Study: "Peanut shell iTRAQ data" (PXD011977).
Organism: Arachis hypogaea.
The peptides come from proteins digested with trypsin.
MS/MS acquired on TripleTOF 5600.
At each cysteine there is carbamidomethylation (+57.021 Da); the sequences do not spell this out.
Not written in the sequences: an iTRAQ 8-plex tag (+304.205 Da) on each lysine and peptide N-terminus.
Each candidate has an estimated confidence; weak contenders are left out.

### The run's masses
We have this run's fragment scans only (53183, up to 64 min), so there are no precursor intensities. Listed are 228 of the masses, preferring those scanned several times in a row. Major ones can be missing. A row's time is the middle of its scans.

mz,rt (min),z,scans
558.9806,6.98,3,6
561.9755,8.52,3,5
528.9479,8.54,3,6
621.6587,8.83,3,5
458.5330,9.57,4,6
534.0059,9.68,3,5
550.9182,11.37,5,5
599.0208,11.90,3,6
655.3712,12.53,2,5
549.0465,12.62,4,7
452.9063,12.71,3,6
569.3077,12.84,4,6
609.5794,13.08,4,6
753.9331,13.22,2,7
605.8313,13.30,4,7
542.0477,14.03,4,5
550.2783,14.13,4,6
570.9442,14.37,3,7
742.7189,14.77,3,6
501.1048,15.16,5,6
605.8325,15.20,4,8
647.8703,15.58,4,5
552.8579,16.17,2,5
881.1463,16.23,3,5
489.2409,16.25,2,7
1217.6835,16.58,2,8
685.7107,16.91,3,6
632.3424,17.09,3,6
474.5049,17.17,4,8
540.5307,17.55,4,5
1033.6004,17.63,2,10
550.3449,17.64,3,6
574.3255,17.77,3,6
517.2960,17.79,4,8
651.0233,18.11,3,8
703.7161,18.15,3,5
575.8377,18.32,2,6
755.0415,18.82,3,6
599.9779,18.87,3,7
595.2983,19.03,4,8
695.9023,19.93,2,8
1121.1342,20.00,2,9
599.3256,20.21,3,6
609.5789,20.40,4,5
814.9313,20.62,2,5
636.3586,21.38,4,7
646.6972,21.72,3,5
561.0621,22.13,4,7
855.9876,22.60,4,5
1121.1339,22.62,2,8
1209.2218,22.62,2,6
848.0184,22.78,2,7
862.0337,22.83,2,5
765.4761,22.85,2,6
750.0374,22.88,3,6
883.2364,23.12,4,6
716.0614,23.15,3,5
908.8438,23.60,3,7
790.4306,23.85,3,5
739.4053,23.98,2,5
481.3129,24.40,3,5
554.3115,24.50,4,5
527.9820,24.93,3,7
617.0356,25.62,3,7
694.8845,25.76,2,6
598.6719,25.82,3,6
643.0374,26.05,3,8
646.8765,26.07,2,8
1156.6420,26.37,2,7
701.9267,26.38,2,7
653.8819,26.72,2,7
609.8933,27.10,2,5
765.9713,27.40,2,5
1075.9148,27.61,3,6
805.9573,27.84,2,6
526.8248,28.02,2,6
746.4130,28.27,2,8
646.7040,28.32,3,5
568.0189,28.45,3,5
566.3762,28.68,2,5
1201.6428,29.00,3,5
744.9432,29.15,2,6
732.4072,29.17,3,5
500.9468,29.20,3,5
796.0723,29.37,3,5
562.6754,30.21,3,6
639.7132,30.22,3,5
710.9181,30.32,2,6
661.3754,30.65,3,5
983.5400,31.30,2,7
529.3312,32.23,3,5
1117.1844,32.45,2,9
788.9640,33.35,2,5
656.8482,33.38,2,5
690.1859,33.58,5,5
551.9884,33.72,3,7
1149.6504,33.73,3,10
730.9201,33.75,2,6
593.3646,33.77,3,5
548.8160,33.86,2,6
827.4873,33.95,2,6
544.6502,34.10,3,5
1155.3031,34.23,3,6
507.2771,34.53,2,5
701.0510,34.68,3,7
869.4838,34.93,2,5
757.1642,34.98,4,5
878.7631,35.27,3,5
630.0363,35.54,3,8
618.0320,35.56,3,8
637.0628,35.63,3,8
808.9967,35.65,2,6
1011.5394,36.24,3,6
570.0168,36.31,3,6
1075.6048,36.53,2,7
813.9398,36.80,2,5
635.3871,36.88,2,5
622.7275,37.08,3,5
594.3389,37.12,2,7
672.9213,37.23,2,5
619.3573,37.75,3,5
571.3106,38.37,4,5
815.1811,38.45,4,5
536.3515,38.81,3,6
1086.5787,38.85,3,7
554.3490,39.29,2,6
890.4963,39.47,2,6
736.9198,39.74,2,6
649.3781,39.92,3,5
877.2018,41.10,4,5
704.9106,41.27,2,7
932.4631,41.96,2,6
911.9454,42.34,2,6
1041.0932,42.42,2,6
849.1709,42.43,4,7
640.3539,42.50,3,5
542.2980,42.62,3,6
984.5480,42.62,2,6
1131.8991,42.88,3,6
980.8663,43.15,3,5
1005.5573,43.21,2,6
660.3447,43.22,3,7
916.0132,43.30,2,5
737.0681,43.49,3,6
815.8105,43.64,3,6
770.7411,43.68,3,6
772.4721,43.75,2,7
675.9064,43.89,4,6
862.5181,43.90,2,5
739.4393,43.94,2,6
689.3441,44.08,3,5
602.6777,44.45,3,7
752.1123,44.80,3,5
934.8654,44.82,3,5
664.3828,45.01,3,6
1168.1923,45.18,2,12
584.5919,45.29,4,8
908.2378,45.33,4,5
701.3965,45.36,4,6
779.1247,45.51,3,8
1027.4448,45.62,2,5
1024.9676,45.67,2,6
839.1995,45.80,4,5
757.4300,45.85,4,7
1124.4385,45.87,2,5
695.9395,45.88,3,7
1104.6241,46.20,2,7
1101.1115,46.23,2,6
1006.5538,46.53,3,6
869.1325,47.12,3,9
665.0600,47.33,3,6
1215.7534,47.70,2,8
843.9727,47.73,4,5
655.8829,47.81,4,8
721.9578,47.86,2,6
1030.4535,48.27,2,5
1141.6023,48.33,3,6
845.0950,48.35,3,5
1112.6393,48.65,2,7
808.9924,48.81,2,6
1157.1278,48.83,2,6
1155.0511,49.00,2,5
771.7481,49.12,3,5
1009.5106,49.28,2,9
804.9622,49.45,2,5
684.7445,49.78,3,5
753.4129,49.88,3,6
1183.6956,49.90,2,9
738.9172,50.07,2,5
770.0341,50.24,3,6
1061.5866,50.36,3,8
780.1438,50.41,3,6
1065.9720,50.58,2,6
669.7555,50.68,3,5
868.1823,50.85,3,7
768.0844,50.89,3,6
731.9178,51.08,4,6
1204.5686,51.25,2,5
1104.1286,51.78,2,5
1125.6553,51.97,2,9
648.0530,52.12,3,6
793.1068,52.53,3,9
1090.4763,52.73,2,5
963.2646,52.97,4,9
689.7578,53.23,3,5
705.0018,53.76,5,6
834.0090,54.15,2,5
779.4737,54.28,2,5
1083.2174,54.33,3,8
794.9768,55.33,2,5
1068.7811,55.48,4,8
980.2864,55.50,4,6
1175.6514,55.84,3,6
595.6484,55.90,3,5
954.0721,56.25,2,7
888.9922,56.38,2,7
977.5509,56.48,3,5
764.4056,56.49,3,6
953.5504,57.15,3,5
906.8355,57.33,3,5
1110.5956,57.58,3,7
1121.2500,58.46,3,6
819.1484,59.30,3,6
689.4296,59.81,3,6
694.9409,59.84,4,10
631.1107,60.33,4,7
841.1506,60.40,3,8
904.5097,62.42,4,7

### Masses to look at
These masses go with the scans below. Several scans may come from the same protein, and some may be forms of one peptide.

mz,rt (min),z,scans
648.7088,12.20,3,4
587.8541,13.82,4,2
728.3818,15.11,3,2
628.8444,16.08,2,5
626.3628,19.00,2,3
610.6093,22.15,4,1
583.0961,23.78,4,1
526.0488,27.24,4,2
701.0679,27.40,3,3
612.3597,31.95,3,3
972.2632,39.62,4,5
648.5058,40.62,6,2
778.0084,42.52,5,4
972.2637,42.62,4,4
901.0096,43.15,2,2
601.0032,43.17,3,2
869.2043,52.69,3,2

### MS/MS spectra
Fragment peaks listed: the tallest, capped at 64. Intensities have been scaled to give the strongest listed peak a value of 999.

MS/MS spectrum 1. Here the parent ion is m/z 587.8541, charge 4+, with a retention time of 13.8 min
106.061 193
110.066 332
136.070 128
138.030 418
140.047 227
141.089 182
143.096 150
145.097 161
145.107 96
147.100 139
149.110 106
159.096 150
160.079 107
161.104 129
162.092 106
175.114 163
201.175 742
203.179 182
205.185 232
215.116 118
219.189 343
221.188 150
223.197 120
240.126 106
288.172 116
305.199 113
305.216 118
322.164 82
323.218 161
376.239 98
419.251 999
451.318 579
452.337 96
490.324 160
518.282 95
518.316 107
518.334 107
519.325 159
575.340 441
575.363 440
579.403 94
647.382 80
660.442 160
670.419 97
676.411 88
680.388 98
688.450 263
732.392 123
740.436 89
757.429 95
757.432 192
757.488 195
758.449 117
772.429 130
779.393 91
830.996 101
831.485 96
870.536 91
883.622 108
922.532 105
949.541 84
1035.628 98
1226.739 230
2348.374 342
Possible sequences: {"GGVGGTDGFLNSVKK": "strong, 90%"}
From: Transducin/WD40 repeat-like superfamily protein (Ahy_A07g036772, A0A445CGZ2)
Identified fragments: b2 (419.251); y1 (451.318); a3 (490.324); b3 (518.316); b4 (575.340); y2 (883.622); b14^2+ (949.541); prec (2348.374)

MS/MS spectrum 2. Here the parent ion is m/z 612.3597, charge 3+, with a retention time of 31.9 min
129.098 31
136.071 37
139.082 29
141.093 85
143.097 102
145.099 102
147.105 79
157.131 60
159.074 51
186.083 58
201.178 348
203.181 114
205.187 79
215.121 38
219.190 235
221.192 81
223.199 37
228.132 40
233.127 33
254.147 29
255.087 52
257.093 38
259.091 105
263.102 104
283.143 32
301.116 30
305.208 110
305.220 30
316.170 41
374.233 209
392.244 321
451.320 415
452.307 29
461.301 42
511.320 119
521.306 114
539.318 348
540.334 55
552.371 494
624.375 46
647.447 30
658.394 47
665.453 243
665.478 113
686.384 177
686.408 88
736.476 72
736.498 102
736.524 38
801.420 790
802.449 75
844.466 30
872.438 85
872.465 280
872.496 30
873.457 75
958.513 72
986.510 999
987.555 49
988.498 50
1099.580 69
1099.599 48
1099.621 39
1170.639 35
Possible sequences: {"SFFDANLALTK": "very strong, 99%"}
From: Glucose-1-phosphate adenylyltransferase (Ahy_A07g036278, A0A445CFS5)
Identified fragments: int. DAN (301.116); b1 (392.244); y1 (451.320); a2 (511.320); b2-H2O (521.306); b2 (539.318); y2 (552.371); y3-H2O (647.447); a3 (658.394); y3 (665.453); b3 (686.384); y4 (736.498); b4 (801.420); b5 (872.438); b6 (986.510); b7 (1099.580)

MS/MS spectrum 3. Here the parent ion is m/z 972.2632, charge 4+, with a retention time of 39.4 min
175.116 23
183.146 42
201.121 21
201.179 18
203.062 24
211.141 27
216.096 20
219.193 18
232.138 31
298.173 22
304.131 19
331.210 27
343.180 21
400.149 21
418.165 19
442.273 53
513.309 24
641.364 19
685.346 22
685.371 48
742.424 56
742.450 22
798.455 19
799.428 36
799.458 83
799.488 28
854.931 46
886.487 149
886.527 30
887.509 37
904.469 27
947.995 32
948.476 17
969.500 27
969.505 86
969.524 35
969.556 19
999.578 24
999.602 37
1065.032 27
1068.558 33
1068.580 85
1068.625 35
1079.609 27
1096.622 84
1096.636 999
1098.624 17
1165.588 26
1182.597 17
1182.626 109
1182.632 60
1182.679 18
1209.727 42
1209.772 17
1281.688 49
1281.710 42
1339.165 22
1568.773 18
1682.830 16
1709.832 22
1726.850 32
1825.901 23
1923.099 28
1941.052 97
Possible sequences: {"HAGDLGNVNVGDDGTVSFSISDSQIPLSGPNSIVGR": "very strong, 99%"}
From: Superoxide dismutase [Cu-Zn] (Ahy_B06g081134, Q1HDS7)
Identified fragments: y1 (175.116); y2 (232.138); y3 (331.210); b4^2+ (343.180); b1 (442.273); b2 (513.309); b4 (685.346); y7 (742.424); b5 (798.455); y8 (799.428); y9 (886.487); b7 (969.505); y10 (999.578); b19-H2O^2+ (1065.032); b8 (1068.580); y11 (1096.622); b9-NH3 (1165.588); b9 (1182.626); b10 (1281.688); b13 (1568.773); b15-NH3 (1709.832); b15 (1726.850); b16 (1825.901)

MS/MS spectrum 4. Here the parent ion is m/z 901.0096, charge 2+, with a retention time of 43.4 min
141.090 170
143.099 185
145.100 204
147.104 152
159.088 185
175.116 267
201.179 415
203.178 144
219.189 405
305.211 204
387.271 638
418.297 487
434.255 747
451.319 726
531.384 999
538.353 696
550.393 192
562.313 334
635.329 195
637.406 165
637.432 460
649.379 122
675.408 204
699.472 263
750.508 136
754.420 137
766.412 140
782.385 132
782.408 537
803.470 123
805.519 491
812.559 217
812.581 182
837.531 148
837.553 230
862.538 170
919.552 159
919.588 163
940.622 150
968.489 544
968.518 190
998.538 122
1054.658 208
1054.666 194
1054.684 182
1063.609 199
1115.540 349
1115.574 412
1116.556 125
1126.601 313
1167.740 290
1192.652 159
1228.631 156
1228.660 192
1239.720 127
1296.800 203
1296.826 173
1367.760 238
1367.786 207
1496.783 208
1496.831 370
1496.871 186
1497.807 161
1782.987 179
Possible sequences: {"EQIQSYVFDVIR": "very strong, 99%"}
From: Band 7 domain-containing protein (Ahy_A04g017727, A0A445DBZ0)
Identified fragments: y1 (175.116); y3 (387.271); b1 (434.255); b2 (562.313); y5 (649.379); b3 (675.408); b4 (803.470); y8 (998.538); y9 (1126.601); y11 (1367.760); b10-NH3 (1496.783)
Another precursor seems to contribute: LIPAIQNIEIVEGSGGPGTVK, 3+, precursor 900.88. Ions: y1 (451.319); b2 (531.384); y2 (550.393); b4 (699.472); y5 (805.519); b5 (812.559); y6 (862.538); y7 (919.552); b6 (940.622); b7 (1054.666); y9 (1063.609); y10 (1192.652); b9 (1296.800)

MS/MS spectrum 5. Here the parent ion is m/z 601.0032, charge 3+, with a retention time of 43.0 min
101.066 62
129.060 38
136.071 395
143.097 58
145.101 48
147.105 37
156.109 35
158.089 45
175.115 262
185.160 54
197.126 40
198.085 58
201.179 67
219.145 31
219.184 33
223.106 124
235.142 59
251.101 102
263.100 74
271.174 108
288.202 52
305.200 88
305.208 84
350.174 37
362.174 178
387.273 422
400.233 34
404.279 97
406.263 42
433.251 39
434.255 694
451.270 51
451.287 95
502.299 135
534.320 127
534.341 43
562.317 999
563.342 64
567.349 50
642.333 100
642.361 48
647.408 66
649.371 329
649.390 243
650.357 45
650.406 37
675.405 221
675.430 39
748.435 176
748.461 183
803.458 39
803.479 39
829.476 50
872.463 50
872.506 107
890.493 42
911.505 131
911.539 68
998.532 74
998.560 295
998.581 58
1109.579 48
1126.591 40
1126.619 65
Same neutral mass as scan 4, at another charge and at about the same time. Recurring here: scan 4's b1, b2, b3, b4, y3, y5, y8 and y9.
Possible sequences: {"EQIQSYVFDVIR": "very strong, 99%"}
From: Band 7 domain-containing protein (Ahy_A04g017727, A0A445DBZ0)
Identified fragments: y1-NH3 (158.089); int. SY (251.101); y2-NH3 (271.174); y2 (288.202); int. SYV (350.174); int. VFD (362.174); y3 (387.273); a1 (406.263); b1 (434.255); y4 (502.299); a2 (534.320); b2 (562.317); a3 (647.408); y5 (649.371); b3 (675.405); y6 (748.435); b4 (803.458); b5-H2O (872.463); b5 (890.493); y7 (911.505); y8 (998.532); y9-NH3 (1109.579); y9 (1126.591)

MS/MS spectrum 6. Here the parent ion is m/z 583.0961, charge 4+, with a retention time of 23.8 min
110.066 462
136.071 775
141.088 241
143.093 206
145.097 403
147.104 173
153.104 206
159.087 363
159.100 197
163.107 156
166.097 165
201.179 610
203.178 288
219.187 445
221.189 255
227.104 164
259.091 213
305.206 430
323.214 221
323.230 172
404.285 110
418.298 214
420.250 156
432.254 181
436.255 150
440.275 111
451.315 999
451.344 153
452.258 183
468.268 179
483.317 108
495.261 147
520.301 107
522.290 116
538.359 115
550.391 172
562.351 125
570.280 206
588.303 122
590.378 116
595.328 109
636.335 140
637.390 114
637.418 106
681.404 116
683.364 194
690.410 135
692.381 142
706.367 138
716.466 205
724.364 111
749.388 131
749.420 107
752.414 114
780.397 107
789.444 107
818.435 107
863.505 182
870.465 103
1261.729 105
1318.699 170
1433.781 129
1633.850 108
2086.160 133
Possible sequences: {"RTRGGVGGTDGFLNSVK": "weak, 50%"}
From: Transducin/WD40 repeat-like superfamily protein (Ahy_A07g036772, A0A445CGZ2), if the peptide is right
Identified fragments: y1 (451.315); y2 (550.391); b2 (562.351); y3 (637.418); y12^2+ (749.420); b11 (1318.699)

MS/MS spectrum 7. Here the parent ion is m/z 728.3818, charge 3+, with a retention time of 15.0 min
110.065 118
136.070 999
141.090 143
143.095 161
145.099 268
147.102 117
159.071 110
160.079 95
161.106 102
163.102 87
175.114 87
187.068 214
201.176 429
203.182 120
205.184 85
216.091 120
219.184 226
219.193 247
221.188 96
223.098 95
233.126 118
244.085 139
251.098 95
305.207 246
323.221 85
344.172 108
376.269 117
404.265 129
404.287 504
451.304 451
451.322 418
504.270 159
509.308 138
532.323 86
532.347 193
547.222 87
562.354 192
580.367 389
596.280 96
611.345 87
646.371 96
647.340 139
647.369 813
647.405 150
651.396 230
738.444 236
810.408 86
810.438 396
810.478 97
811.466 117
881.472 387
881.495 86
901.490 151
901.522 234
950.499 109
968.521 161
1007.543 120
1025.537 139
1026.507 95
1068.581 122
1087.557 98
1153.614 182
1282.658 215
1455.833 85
Possible sequences: {"VQDYASGAGEYSAEK": "very strong, 99%"}
From: Late embryogenesis abundant protein 3 (LEA3, A0A1L5JJI4)
Identified fragments: b1 (404.287); y1 (451.322); b2 (532.347); y2-H2O (562.354); y2 (580.367); b3 (647.369); y3 (651.396); y4 (738.444); b4 (810.438); b5 (881.472); y5 (901.490); b6-H2O (950.499); b6 (968.521); b7 (1025.537); y7 (1087.557); b10 (1282.658)

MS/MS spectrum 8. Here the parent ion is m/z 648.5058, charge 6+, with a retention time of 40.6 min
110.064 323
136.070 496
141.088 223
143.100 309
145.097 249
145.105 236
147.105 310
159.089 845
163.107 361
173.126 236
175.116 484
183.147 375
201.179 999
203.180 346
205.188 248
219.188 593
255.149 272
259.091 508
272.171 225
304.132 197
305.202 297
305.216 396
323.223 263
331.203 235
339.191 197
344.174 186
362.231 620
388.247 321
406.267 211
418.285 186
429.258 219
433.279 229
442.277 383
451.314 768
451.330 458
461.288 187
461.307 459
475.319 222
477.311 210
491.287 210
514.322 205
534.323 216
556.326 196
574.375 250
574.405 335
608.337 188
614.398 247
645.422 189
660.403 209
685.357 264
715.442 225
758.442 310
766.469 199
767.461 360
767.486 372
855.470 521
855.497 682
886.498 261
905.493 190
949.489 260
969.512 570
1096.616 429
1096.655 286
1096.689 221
Same neutral mass as scan 3, in a different charge state. Recurring here: scan 3's b1, b4, b7, y1, y3 and y11.
Possible sequences: {"HAGDLGNVNVGDDGTVSFSISDSQIPLSGPNSIVGR": "weak, 60%"}
From: Superoxide dismutase [Cu-Zn] (Ahy_B06g081134, Q1HDS7), if the peptide is right
Identified fragments: y1 (175.116); cleaved tag (305.216); y3 (331.203); b1 (442.277); y10-H2O^2+ (491.287); b4 (685.357); b6 (855.470); y18-NH3^2+ (905.493); b7 (969.512); y11 (1096.616)

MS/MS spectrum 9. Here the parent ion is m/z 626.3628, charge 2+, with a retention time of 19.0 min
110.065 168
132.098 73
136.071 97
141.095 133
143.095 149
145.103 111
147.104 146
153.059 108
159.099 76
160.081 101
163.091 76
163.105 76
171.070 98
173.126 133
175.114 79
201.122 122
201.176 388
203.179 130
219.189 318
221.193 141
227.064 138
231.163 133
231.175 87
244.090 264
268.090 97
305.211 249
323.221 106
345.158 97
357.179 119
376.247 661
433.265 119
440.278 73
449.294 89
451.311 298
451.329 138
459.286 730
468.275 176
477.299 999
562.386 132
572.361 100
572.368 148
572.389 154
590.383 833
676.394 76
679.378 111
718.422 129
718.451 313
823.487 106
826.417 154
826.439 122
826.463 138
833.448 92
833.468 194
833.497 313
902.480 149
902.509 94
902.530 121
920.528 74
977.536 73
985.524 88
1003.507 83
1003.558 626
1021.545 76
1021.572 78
Possible sequences: {"ATIQDSTVI": "very strong, 99%"}
From: Glucose-1-phosphate adenylyltransferase (Ahy_A07g036278, A0A445CFS5)
Identified fragments: cleaved tag (305.211); int. IQD (357.179); b1 (376.247); a2 (449.294); b2-H2O (459.286); b2 (477.299); a3 (562.386); b3-H2O (572.368); b3 (590.383); b4 (718.451); b5 (833.468); b6-H2O (902.480); b7 (1021.545)

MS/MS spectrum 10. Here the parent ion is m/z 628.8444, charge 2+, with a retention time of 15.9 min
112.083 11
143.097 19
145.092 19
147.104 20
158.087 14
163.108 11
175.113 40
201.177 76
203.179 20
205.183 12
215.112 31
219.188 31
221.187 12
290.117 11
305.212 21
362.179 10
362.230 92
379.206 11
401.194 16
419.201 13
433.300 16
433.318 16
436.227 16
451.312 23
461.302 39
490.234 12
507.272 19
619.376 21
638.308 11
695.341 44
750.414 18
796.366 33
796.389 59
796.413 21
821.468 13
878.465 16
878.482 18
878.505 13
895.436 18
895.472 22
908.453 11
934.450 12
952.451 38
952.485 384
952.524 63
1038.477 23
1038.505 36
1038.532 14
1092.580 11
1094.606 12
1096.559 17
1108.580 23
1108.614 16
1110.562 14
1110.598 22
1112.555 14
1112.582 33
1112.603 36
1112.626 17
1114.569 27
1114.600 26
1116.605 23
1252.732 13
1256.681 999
Possible sequences: {"GVTGMAGFGR": "strong, 90%"}
From: Peptidase A1 domain-containing protein (Ahy_A09g043452, A0A445BI98)
Identified fragments: y2-NH3 (215.112); cleaved tag (305.212); y3-NH3 (362.179); b1 (362.230); y3 (379.206); y4-NH3 (419.201); a2 (433.300); y4 (436.227); b2 (461.302); y5-NH3 (490.234); y5 (507.272); b4 (619.376); y6 (638.308); y7 (695.341); b5 (750.414); y8 (796.366); b7 (878.465); y9 (895.436)

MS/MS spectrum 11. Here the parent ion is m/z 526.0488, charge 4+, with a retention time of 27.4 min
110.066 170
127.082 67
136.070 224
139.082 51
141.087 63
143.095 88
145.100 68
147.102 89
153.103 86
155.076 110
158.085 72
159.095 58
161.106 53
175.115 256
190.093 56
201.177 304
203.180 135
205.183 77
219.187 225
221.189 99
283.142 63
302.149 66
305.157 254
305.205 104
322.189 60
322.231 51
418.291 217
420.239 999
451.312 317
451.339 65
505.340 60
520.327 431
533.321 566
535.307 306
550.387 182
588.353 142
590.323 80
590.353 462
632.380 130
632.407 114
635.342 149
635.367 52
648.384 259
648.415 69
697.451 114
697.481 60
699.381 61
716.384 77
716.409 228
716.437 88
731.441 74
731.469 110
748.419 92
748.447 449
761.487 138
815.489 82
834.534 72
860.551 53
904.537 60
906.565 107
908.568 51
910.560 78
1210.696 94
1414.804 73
Possible sequences: {"DLGPGFYVNHFVK": "very strong, 99%"}
From: 3-hydroxyisobutyrate dehydrogenase-like 1, mitochondrial (Ahy_A03g014502, A0A445DY80)
Identified fragments: int. PGF (302.149); b1 (420.239); y1 (451.312); b2 (533.321); y2 (550.387); b3 (590.353); y3 (697.451); y9-NH3^2+ (699.381); y7 (1210.696); y9 (1414.804)

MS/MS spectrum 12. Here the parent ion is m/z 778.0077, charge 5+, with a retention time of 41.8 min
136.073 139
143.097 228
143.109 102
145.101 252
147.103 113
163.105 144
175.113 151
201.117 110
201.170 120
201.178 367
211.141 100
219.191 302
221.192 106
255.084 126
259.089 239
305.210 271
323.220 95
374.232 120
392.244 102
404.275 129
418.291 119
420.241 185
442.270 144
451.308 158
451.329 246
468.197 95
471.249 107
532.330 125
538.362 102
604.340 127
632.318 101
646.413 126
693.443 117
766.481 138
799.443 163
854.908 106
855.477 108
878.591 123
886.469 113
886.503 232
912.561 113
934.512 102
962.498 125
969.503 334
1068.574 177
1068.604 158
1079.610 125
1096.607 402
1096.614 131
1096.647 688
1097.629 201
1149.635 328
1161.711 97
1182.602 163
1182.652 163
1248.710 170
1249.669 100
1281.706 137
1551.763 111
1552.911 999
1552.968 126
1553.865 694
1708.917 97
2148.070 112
The same neutral mass as scan 3, at another charge, but 2 min later. The peaks in common include that scan's b1, b7, b8, b9, b10, y8, y9 and y11.
Possible sequences: {"HAGDLGNVNVGDDGTVSFSISDSQIPLSGPNSIVGR": "strong, 90%"}
From: Superoxide dismutase [Cu-Zn] (Ahy_B06g081134, Q1HDS7)
Identified fragments: cleaved tag (305.210); b1 (442.270); y8 (799.443); b15-H2O^2+ (854.908); b6 (855.477); y9 (886.469); b7 (969.503); b8 (1068.574); y11 (1096.614); b9 (1182.602); b10 (1281.706); b13-NH3 (1551.763)

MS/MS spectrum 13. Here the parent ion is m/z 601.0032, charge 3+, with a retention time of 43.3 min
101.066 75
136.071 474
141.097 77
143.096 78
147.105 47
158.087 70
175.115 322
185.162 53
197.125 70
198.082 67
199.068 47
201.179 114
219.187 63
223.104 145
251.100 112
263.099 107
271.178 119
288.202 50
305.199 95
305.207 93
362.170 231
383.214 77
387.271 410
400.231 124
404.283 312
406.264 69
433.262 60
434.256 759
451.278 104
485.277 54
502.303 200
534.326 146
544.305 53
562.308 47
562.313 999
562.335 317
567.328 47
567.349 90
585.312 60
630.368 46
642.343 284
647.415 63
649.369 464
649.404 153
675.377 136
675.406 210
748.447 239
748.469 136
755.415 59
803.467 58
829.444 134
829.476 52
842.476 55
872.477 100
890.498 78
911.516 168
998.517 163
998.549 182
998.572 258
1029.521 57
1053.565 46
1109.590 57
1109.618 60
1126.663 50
Same precursor as scan 5 and at about the same time. The peaks in common include that scan's b5, y2, y3, y4, y5, y6, y7 and y8.
Possible sequences: {"EQIQSYVFDVIR": "very strong, 99%"}
From: Band 7 domain-containing protein (Ahy_A04g017727, A0A445DBZ0)
Identified fragments: y2-NH3 (271.178); y2 (288.202); y3 (387.271); a1 (406.264); b1 (434.256); y4-NH3 (485.277); y4 (502.303); a2 (534.326); b2-H2O (544.305); b2 (562.313); a3 (647.415); y5 (649.369); y11-H2O^2+ (675.377); b3 (675.406); y6 (748.447); b4 (803.467); b5-H2O (872.477); b5 (890.498); y7 (911.516); y8 (998.517); b6 (1053.565); y9-NH3 (1109.590)

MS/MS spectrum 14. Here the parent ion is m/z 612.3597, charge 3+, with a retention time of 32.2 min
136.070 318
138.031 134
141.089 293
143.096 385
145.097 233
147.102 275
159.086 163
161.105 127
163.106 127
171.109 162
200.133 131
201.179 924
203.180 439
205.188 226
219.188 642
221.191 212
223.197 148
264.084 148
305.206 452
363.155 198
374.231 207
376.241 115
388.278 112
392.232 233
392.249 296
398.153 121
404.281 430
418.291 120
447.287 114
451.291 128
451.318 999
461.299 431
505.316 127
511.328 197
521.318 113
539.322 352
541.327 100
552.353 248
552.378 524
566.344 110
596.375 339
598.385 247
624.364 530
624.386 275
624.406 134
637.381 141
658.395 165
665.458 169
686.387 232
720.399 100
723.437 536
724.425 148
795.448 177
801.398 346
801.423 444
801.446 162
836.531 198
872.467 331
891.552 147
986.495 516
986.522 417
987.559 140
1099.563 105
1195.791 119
The same precursor as scan 2 and at about the same time. Shared peaks include that scan's b1, b2, b3, b6, b7, y1, y2 and y3.
Possible sequences: {"SFFDANLALTK": "very strong, 99%"}
From: Glucose-1-phosphate adenylyltransferase (Ahy_A07g036278, A0A445CFS5)
Identified fragments: b1 (392.249); y1 (451.318); a2 (511.328); b2 (539.322); y2 (552.378); y8-H2O^2+ (566.344); a3 (658.395); y3 (665.458); b3 (686.387); b4 (801.398); b5 (872.467); b6 (986.495); b7 (1099.563)

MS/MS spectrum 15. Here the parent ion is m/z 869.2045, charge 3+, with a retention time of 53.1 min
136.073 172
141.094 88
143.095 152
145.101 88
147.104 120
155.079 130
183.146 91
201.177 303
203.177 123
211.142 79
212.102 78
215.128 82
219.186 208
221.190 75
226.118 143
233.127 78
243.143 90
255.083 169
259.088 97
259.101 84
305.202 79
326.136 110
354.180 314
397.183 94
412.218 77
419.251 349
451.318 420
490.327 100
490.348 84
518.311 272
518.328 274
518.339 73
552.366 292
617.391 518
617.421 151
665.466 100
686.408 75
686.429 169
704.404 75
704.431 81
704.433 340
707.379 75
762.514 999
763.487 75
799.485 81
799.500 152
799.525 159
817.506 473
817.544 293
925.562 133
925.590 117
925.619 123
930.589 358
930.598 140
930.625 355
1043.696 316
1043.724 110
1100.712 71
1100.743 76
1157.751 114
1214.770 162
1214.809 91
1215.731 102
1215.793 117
Possible sequences: {"NVVSIILGGGPGAQLYPITK": "weak, 50%", "NVVSIILGGGPGAQLYPLTK": "weak, 50%"}
Mass alone cannot separate the I and L versions.
From: a variant or close relative of Glucose-1-phosphate adenylyltransferase (Ahy_A07g036278, A0A445CFS5)
Identified fragments, assuming the first: imm(Y) (136.073); int. GGP (212.102); int. PGA (226.118); int. PGAQ (354.180); b1 (419.251); y1 (451.318); a2 (490.327); b2 (518.328); y2 (552.366); b3 (617.391); b4-H2O (686.408); b4 (704.431); y4 (762.514); b5-H2O (799.500); b5 (817.506); y5 (925.562); b6 (930.589); b7 (1043.696); b8 (1100.712)

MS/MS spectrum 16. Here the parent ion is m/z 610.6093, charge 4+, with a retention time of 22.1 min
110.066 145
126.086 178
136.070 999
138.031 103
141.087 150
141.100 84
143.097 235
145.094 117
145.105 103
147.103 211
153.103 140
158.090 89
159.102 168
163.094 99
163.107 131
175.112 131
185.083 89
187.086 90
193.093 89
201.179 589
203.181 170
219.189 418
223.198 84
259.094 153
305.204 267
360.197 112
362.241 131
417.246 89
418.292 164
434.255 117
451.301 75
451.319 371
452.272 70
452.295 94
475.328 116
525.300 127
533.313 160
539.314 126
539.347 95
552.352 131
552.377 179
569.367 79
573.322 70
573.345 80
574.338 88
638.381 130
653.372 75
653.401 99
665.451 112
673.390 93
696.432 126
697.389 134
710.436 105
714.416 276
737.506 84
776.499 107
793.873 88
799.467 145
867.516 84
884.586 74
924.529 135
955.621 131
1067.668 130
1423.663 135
Possible sequences: {"KFAICLSSGTIN(+0.98)SK": "weak, 55%"}
From: Peptidase A1 domain-containing protein (Ahy_A09g043452, A0A445BI98), if the peptide is right
Identified fragments: y5^2+ (434.255); y1 (451.319); y3 (653.372); b1 (737.506); y5 (867.516); b2 (884.586); y6 (924.529); b3 (955.621)

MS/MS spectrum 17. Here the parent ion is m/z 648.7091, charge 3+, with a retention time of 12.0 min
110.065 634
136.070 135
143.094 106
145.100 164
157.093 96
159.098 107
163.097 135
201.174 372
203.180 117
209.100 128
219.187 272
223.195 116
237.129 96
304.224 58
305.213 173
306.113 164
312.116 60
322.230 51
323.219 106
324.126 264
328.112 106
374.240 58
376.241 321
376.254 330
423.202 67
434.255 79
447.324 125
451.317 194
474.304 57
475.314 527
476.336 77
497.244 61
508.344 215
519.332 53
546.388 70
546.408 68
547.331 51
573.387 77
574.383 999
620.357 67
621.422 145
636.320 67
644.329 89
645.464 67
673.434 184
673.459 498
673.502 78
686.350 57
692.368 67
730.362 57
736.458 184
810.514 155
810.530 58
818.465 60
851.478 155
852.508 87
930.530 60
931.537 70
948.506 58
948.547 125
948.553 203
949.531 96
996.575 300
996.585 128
Possible sequences: {"AVVVHADPDDLGK": "very strong, 99%"}
From: Superoxide dismutase [Cu-Zn] (Ahy_B06g081134, Q1HDS7)
Identified fragments: cleaved tag (305.213); int. DPD (328.112); b1 (376.254); a2 (447.324); y1 (451.317); b2 (475.314); y2 (508.344); a3 (546.388); b3 (574.383); y3 (621.422); y9^2+ (636.320); a4 (645.464); b4 (673.459); y4 (736.458); b5 (810.514); y5 (851.478); y6-H2O (930.530); y6-H2O M+1 (931.537); y6 (948.547); b7 (996.575)

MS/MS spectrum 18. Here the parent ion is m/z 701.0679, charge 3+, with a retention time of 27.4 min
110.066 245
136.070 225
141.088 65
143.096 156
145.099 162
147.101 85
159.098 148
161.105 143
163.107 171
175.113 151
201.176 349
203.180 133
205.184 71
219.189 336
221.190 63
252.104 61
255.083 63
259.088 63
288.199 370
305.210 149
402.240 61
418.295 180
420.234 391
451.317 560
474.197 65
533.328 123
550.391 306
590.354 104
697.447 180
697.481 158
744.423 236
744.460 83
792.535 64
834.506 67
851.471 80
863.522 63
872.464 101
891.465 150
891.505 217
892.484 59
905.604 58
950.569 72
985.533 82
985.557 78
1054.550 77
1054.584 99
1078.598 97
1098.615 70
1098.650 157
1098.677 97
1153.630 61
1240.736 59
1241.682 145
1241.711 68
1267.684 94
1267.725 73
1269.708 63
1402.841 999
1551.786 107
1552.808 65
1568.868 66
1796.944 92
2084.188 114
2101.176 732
The same neutral mass as scan 11, at another charge and at about the same time. Recurring here: scan 11's b1, b2, b3, y1, y2 and y3.
Possible sequences: {"DLGPGFYVNHFVK": "very strong, 99%"}
From: 3-hydroxyisobutyrate dehydrogenase-like 1, mitochondrial (Ahy_A03g014502, A0A445DY80)
Identified fragments: b1 (420.234); y1 (451.317); b2 (533.328); y2 (550.391); b3 (590.354); y3 (697.447); b5 (744.423); y4 (834.506); b6 (891.505); b7 (1054.550); b8 (1153.630); b9 (1267.684); b11 (1551.786); y11 (1568.868); prec (2101.176)

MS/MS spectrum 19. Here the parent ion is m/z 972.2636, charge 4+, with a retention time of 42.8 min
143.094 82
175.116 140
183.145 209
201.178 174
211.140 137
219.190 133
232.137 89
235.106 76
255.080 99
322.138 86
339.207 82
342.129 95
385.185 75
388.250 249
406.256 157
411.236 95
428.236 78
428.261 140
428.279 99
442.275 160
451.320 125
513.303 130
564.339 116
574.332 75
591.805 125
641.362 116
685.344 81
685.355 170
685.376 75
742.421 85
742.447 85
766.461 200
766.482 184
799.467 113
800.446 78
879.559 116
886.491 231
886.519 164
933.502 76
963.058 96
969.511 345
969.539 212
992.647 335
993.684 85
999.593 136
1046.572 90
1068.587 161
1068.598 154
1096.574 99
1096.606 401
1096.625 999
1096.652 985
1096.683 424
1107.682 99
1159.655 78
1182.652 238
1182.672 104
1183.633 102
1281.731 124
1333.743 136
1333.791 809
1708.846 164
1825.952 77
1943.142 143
Same precursor as scan 3, but 3 min later. Recurring here: scan 3's b4, b7, b8, y1, y2, y7, y9 and y11.
Possible sequences: {"HAGDLGNVNVGDDGTVSFSISDSQIPLSGPNSIVGR": "strong, 90%"}
From: Superoxide dismutase [Cu-Zn] (Ahy_B06g081134, Q1HDS7)
Identified fragments: y1 (175.116); y2 (232.137); int. SFS (322.138); int. GNVN (385.185); b6^2+ (428.236); b1 (442.275); b2 (513.303); b9^2+ (591.805); b4 (685.355); y7 (742.421); y9 (886.491); b7 (969.511); b8 (1068.587); y11 (1096.606); b15-H2O (1708.846)

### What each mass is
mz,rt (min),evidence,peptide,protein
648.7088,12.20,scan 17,AVVVHADPDDLGK,Superoxide dismutase [Cu-Zn] (Q1HDS7)
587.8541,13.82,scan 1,GGVGGTDGFLNSVKK,Transducin/WD40 repeat-like superfamily protein (A0A445CGZ2)
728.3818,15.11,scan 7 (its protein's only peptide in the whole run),VQDYASGAGEYSAEK,LEA3 (rests on one peptide)
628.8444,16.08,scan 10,GVTGMAGFGR,Peptidase A1 domain-containing protein (A0A445BI98)
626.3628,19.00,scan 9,ATIQDSTVI,Glucose-1-phosphate adenylyltransferase (A0A445CFS5)
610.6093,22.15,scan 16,KFAICLSSGTIN(+0.98)SK (uncertain),"Peptidase A1 domain-containing protein (A0A445BI98), if the peptide is right"
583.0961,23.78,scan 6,RTRGGVGGTDGFLNSVK (uncertain),"Transducin/WD40 repeat-like superfamily protein (A0A445CGZ2), if the peptide is right"
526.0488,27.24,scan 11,DLGPGFYVNHFVK,"3-hydroxyisobutyrate dehydrogenase-like 1, mitochondrial (A0A445DY80)"
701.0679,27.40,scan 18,DLGPGFYVNHFVK,"3-hydroxyisobutyrate dehydrogenase-like 1, mitochondrial (A0A445DY80)"
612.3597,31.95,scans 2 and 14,SFFDANLALTK,Glucose-1-phosphate adenylyltransferase (A0A445CFS5)
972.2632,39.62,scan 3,HAGDLGNVNVGDDGTVSFSISDSQIPLSGPNSIVGR,Superoxide dismutase [Cu-Zn] (Q1HDS7)
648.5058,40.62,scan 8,HAGDLGNVNVGDDGTVSFSISDSQIPLSGPNSIVGR (uncertain),"Superoxide dismutase [Cu-Zn] (Q1HDS7), if the peptide is right"
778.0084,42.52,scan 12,HAGDLGNVNVGDDGTVSFSISDSQIPLSGPNSIVGR,Superoxide dismutase [Cu-Zn] (Q1HDS7)
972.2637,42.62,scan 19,HAGDLGNVNVGDDGTVSFSISDSQIPLSGPNSIVGR,Superoxide dismutase [Cu-Zn] (Q1HDS7)
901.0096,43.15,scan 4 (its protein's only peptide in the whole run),EQIQSYVFDVIR,Band 7 domain-containing protein (A0A445DBZ0) (rests on one peptide)
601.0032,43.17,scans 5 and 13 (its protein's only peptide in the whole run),EQIQSYVFDVIR,Band 7 domain-containing protein (A0A445DBZ0) (rests on one peptide)
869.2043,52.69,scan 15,NVVSIILGGGPGAQLYPITK (I or L uncertain),a variant or close relative of Glucose-1-phosphate adenylyltransferase (A0A445CFS5)

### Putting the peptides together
- Scans 2, 9, 14 and 15: 3 peptides of Glucose-1-phosphate adenylyltransferase (Ahy_A07g036278, A0A445CFS5) or of its close relatives.
- Scans 3, 12, 17 and 19: 2 peptides of Superoxide dismutase [Cu-Zn] (Ahy_B06g081134, Q1HDS7). These scans cover residues 79-127 of its 152 residues. Scan 8 may belong here too.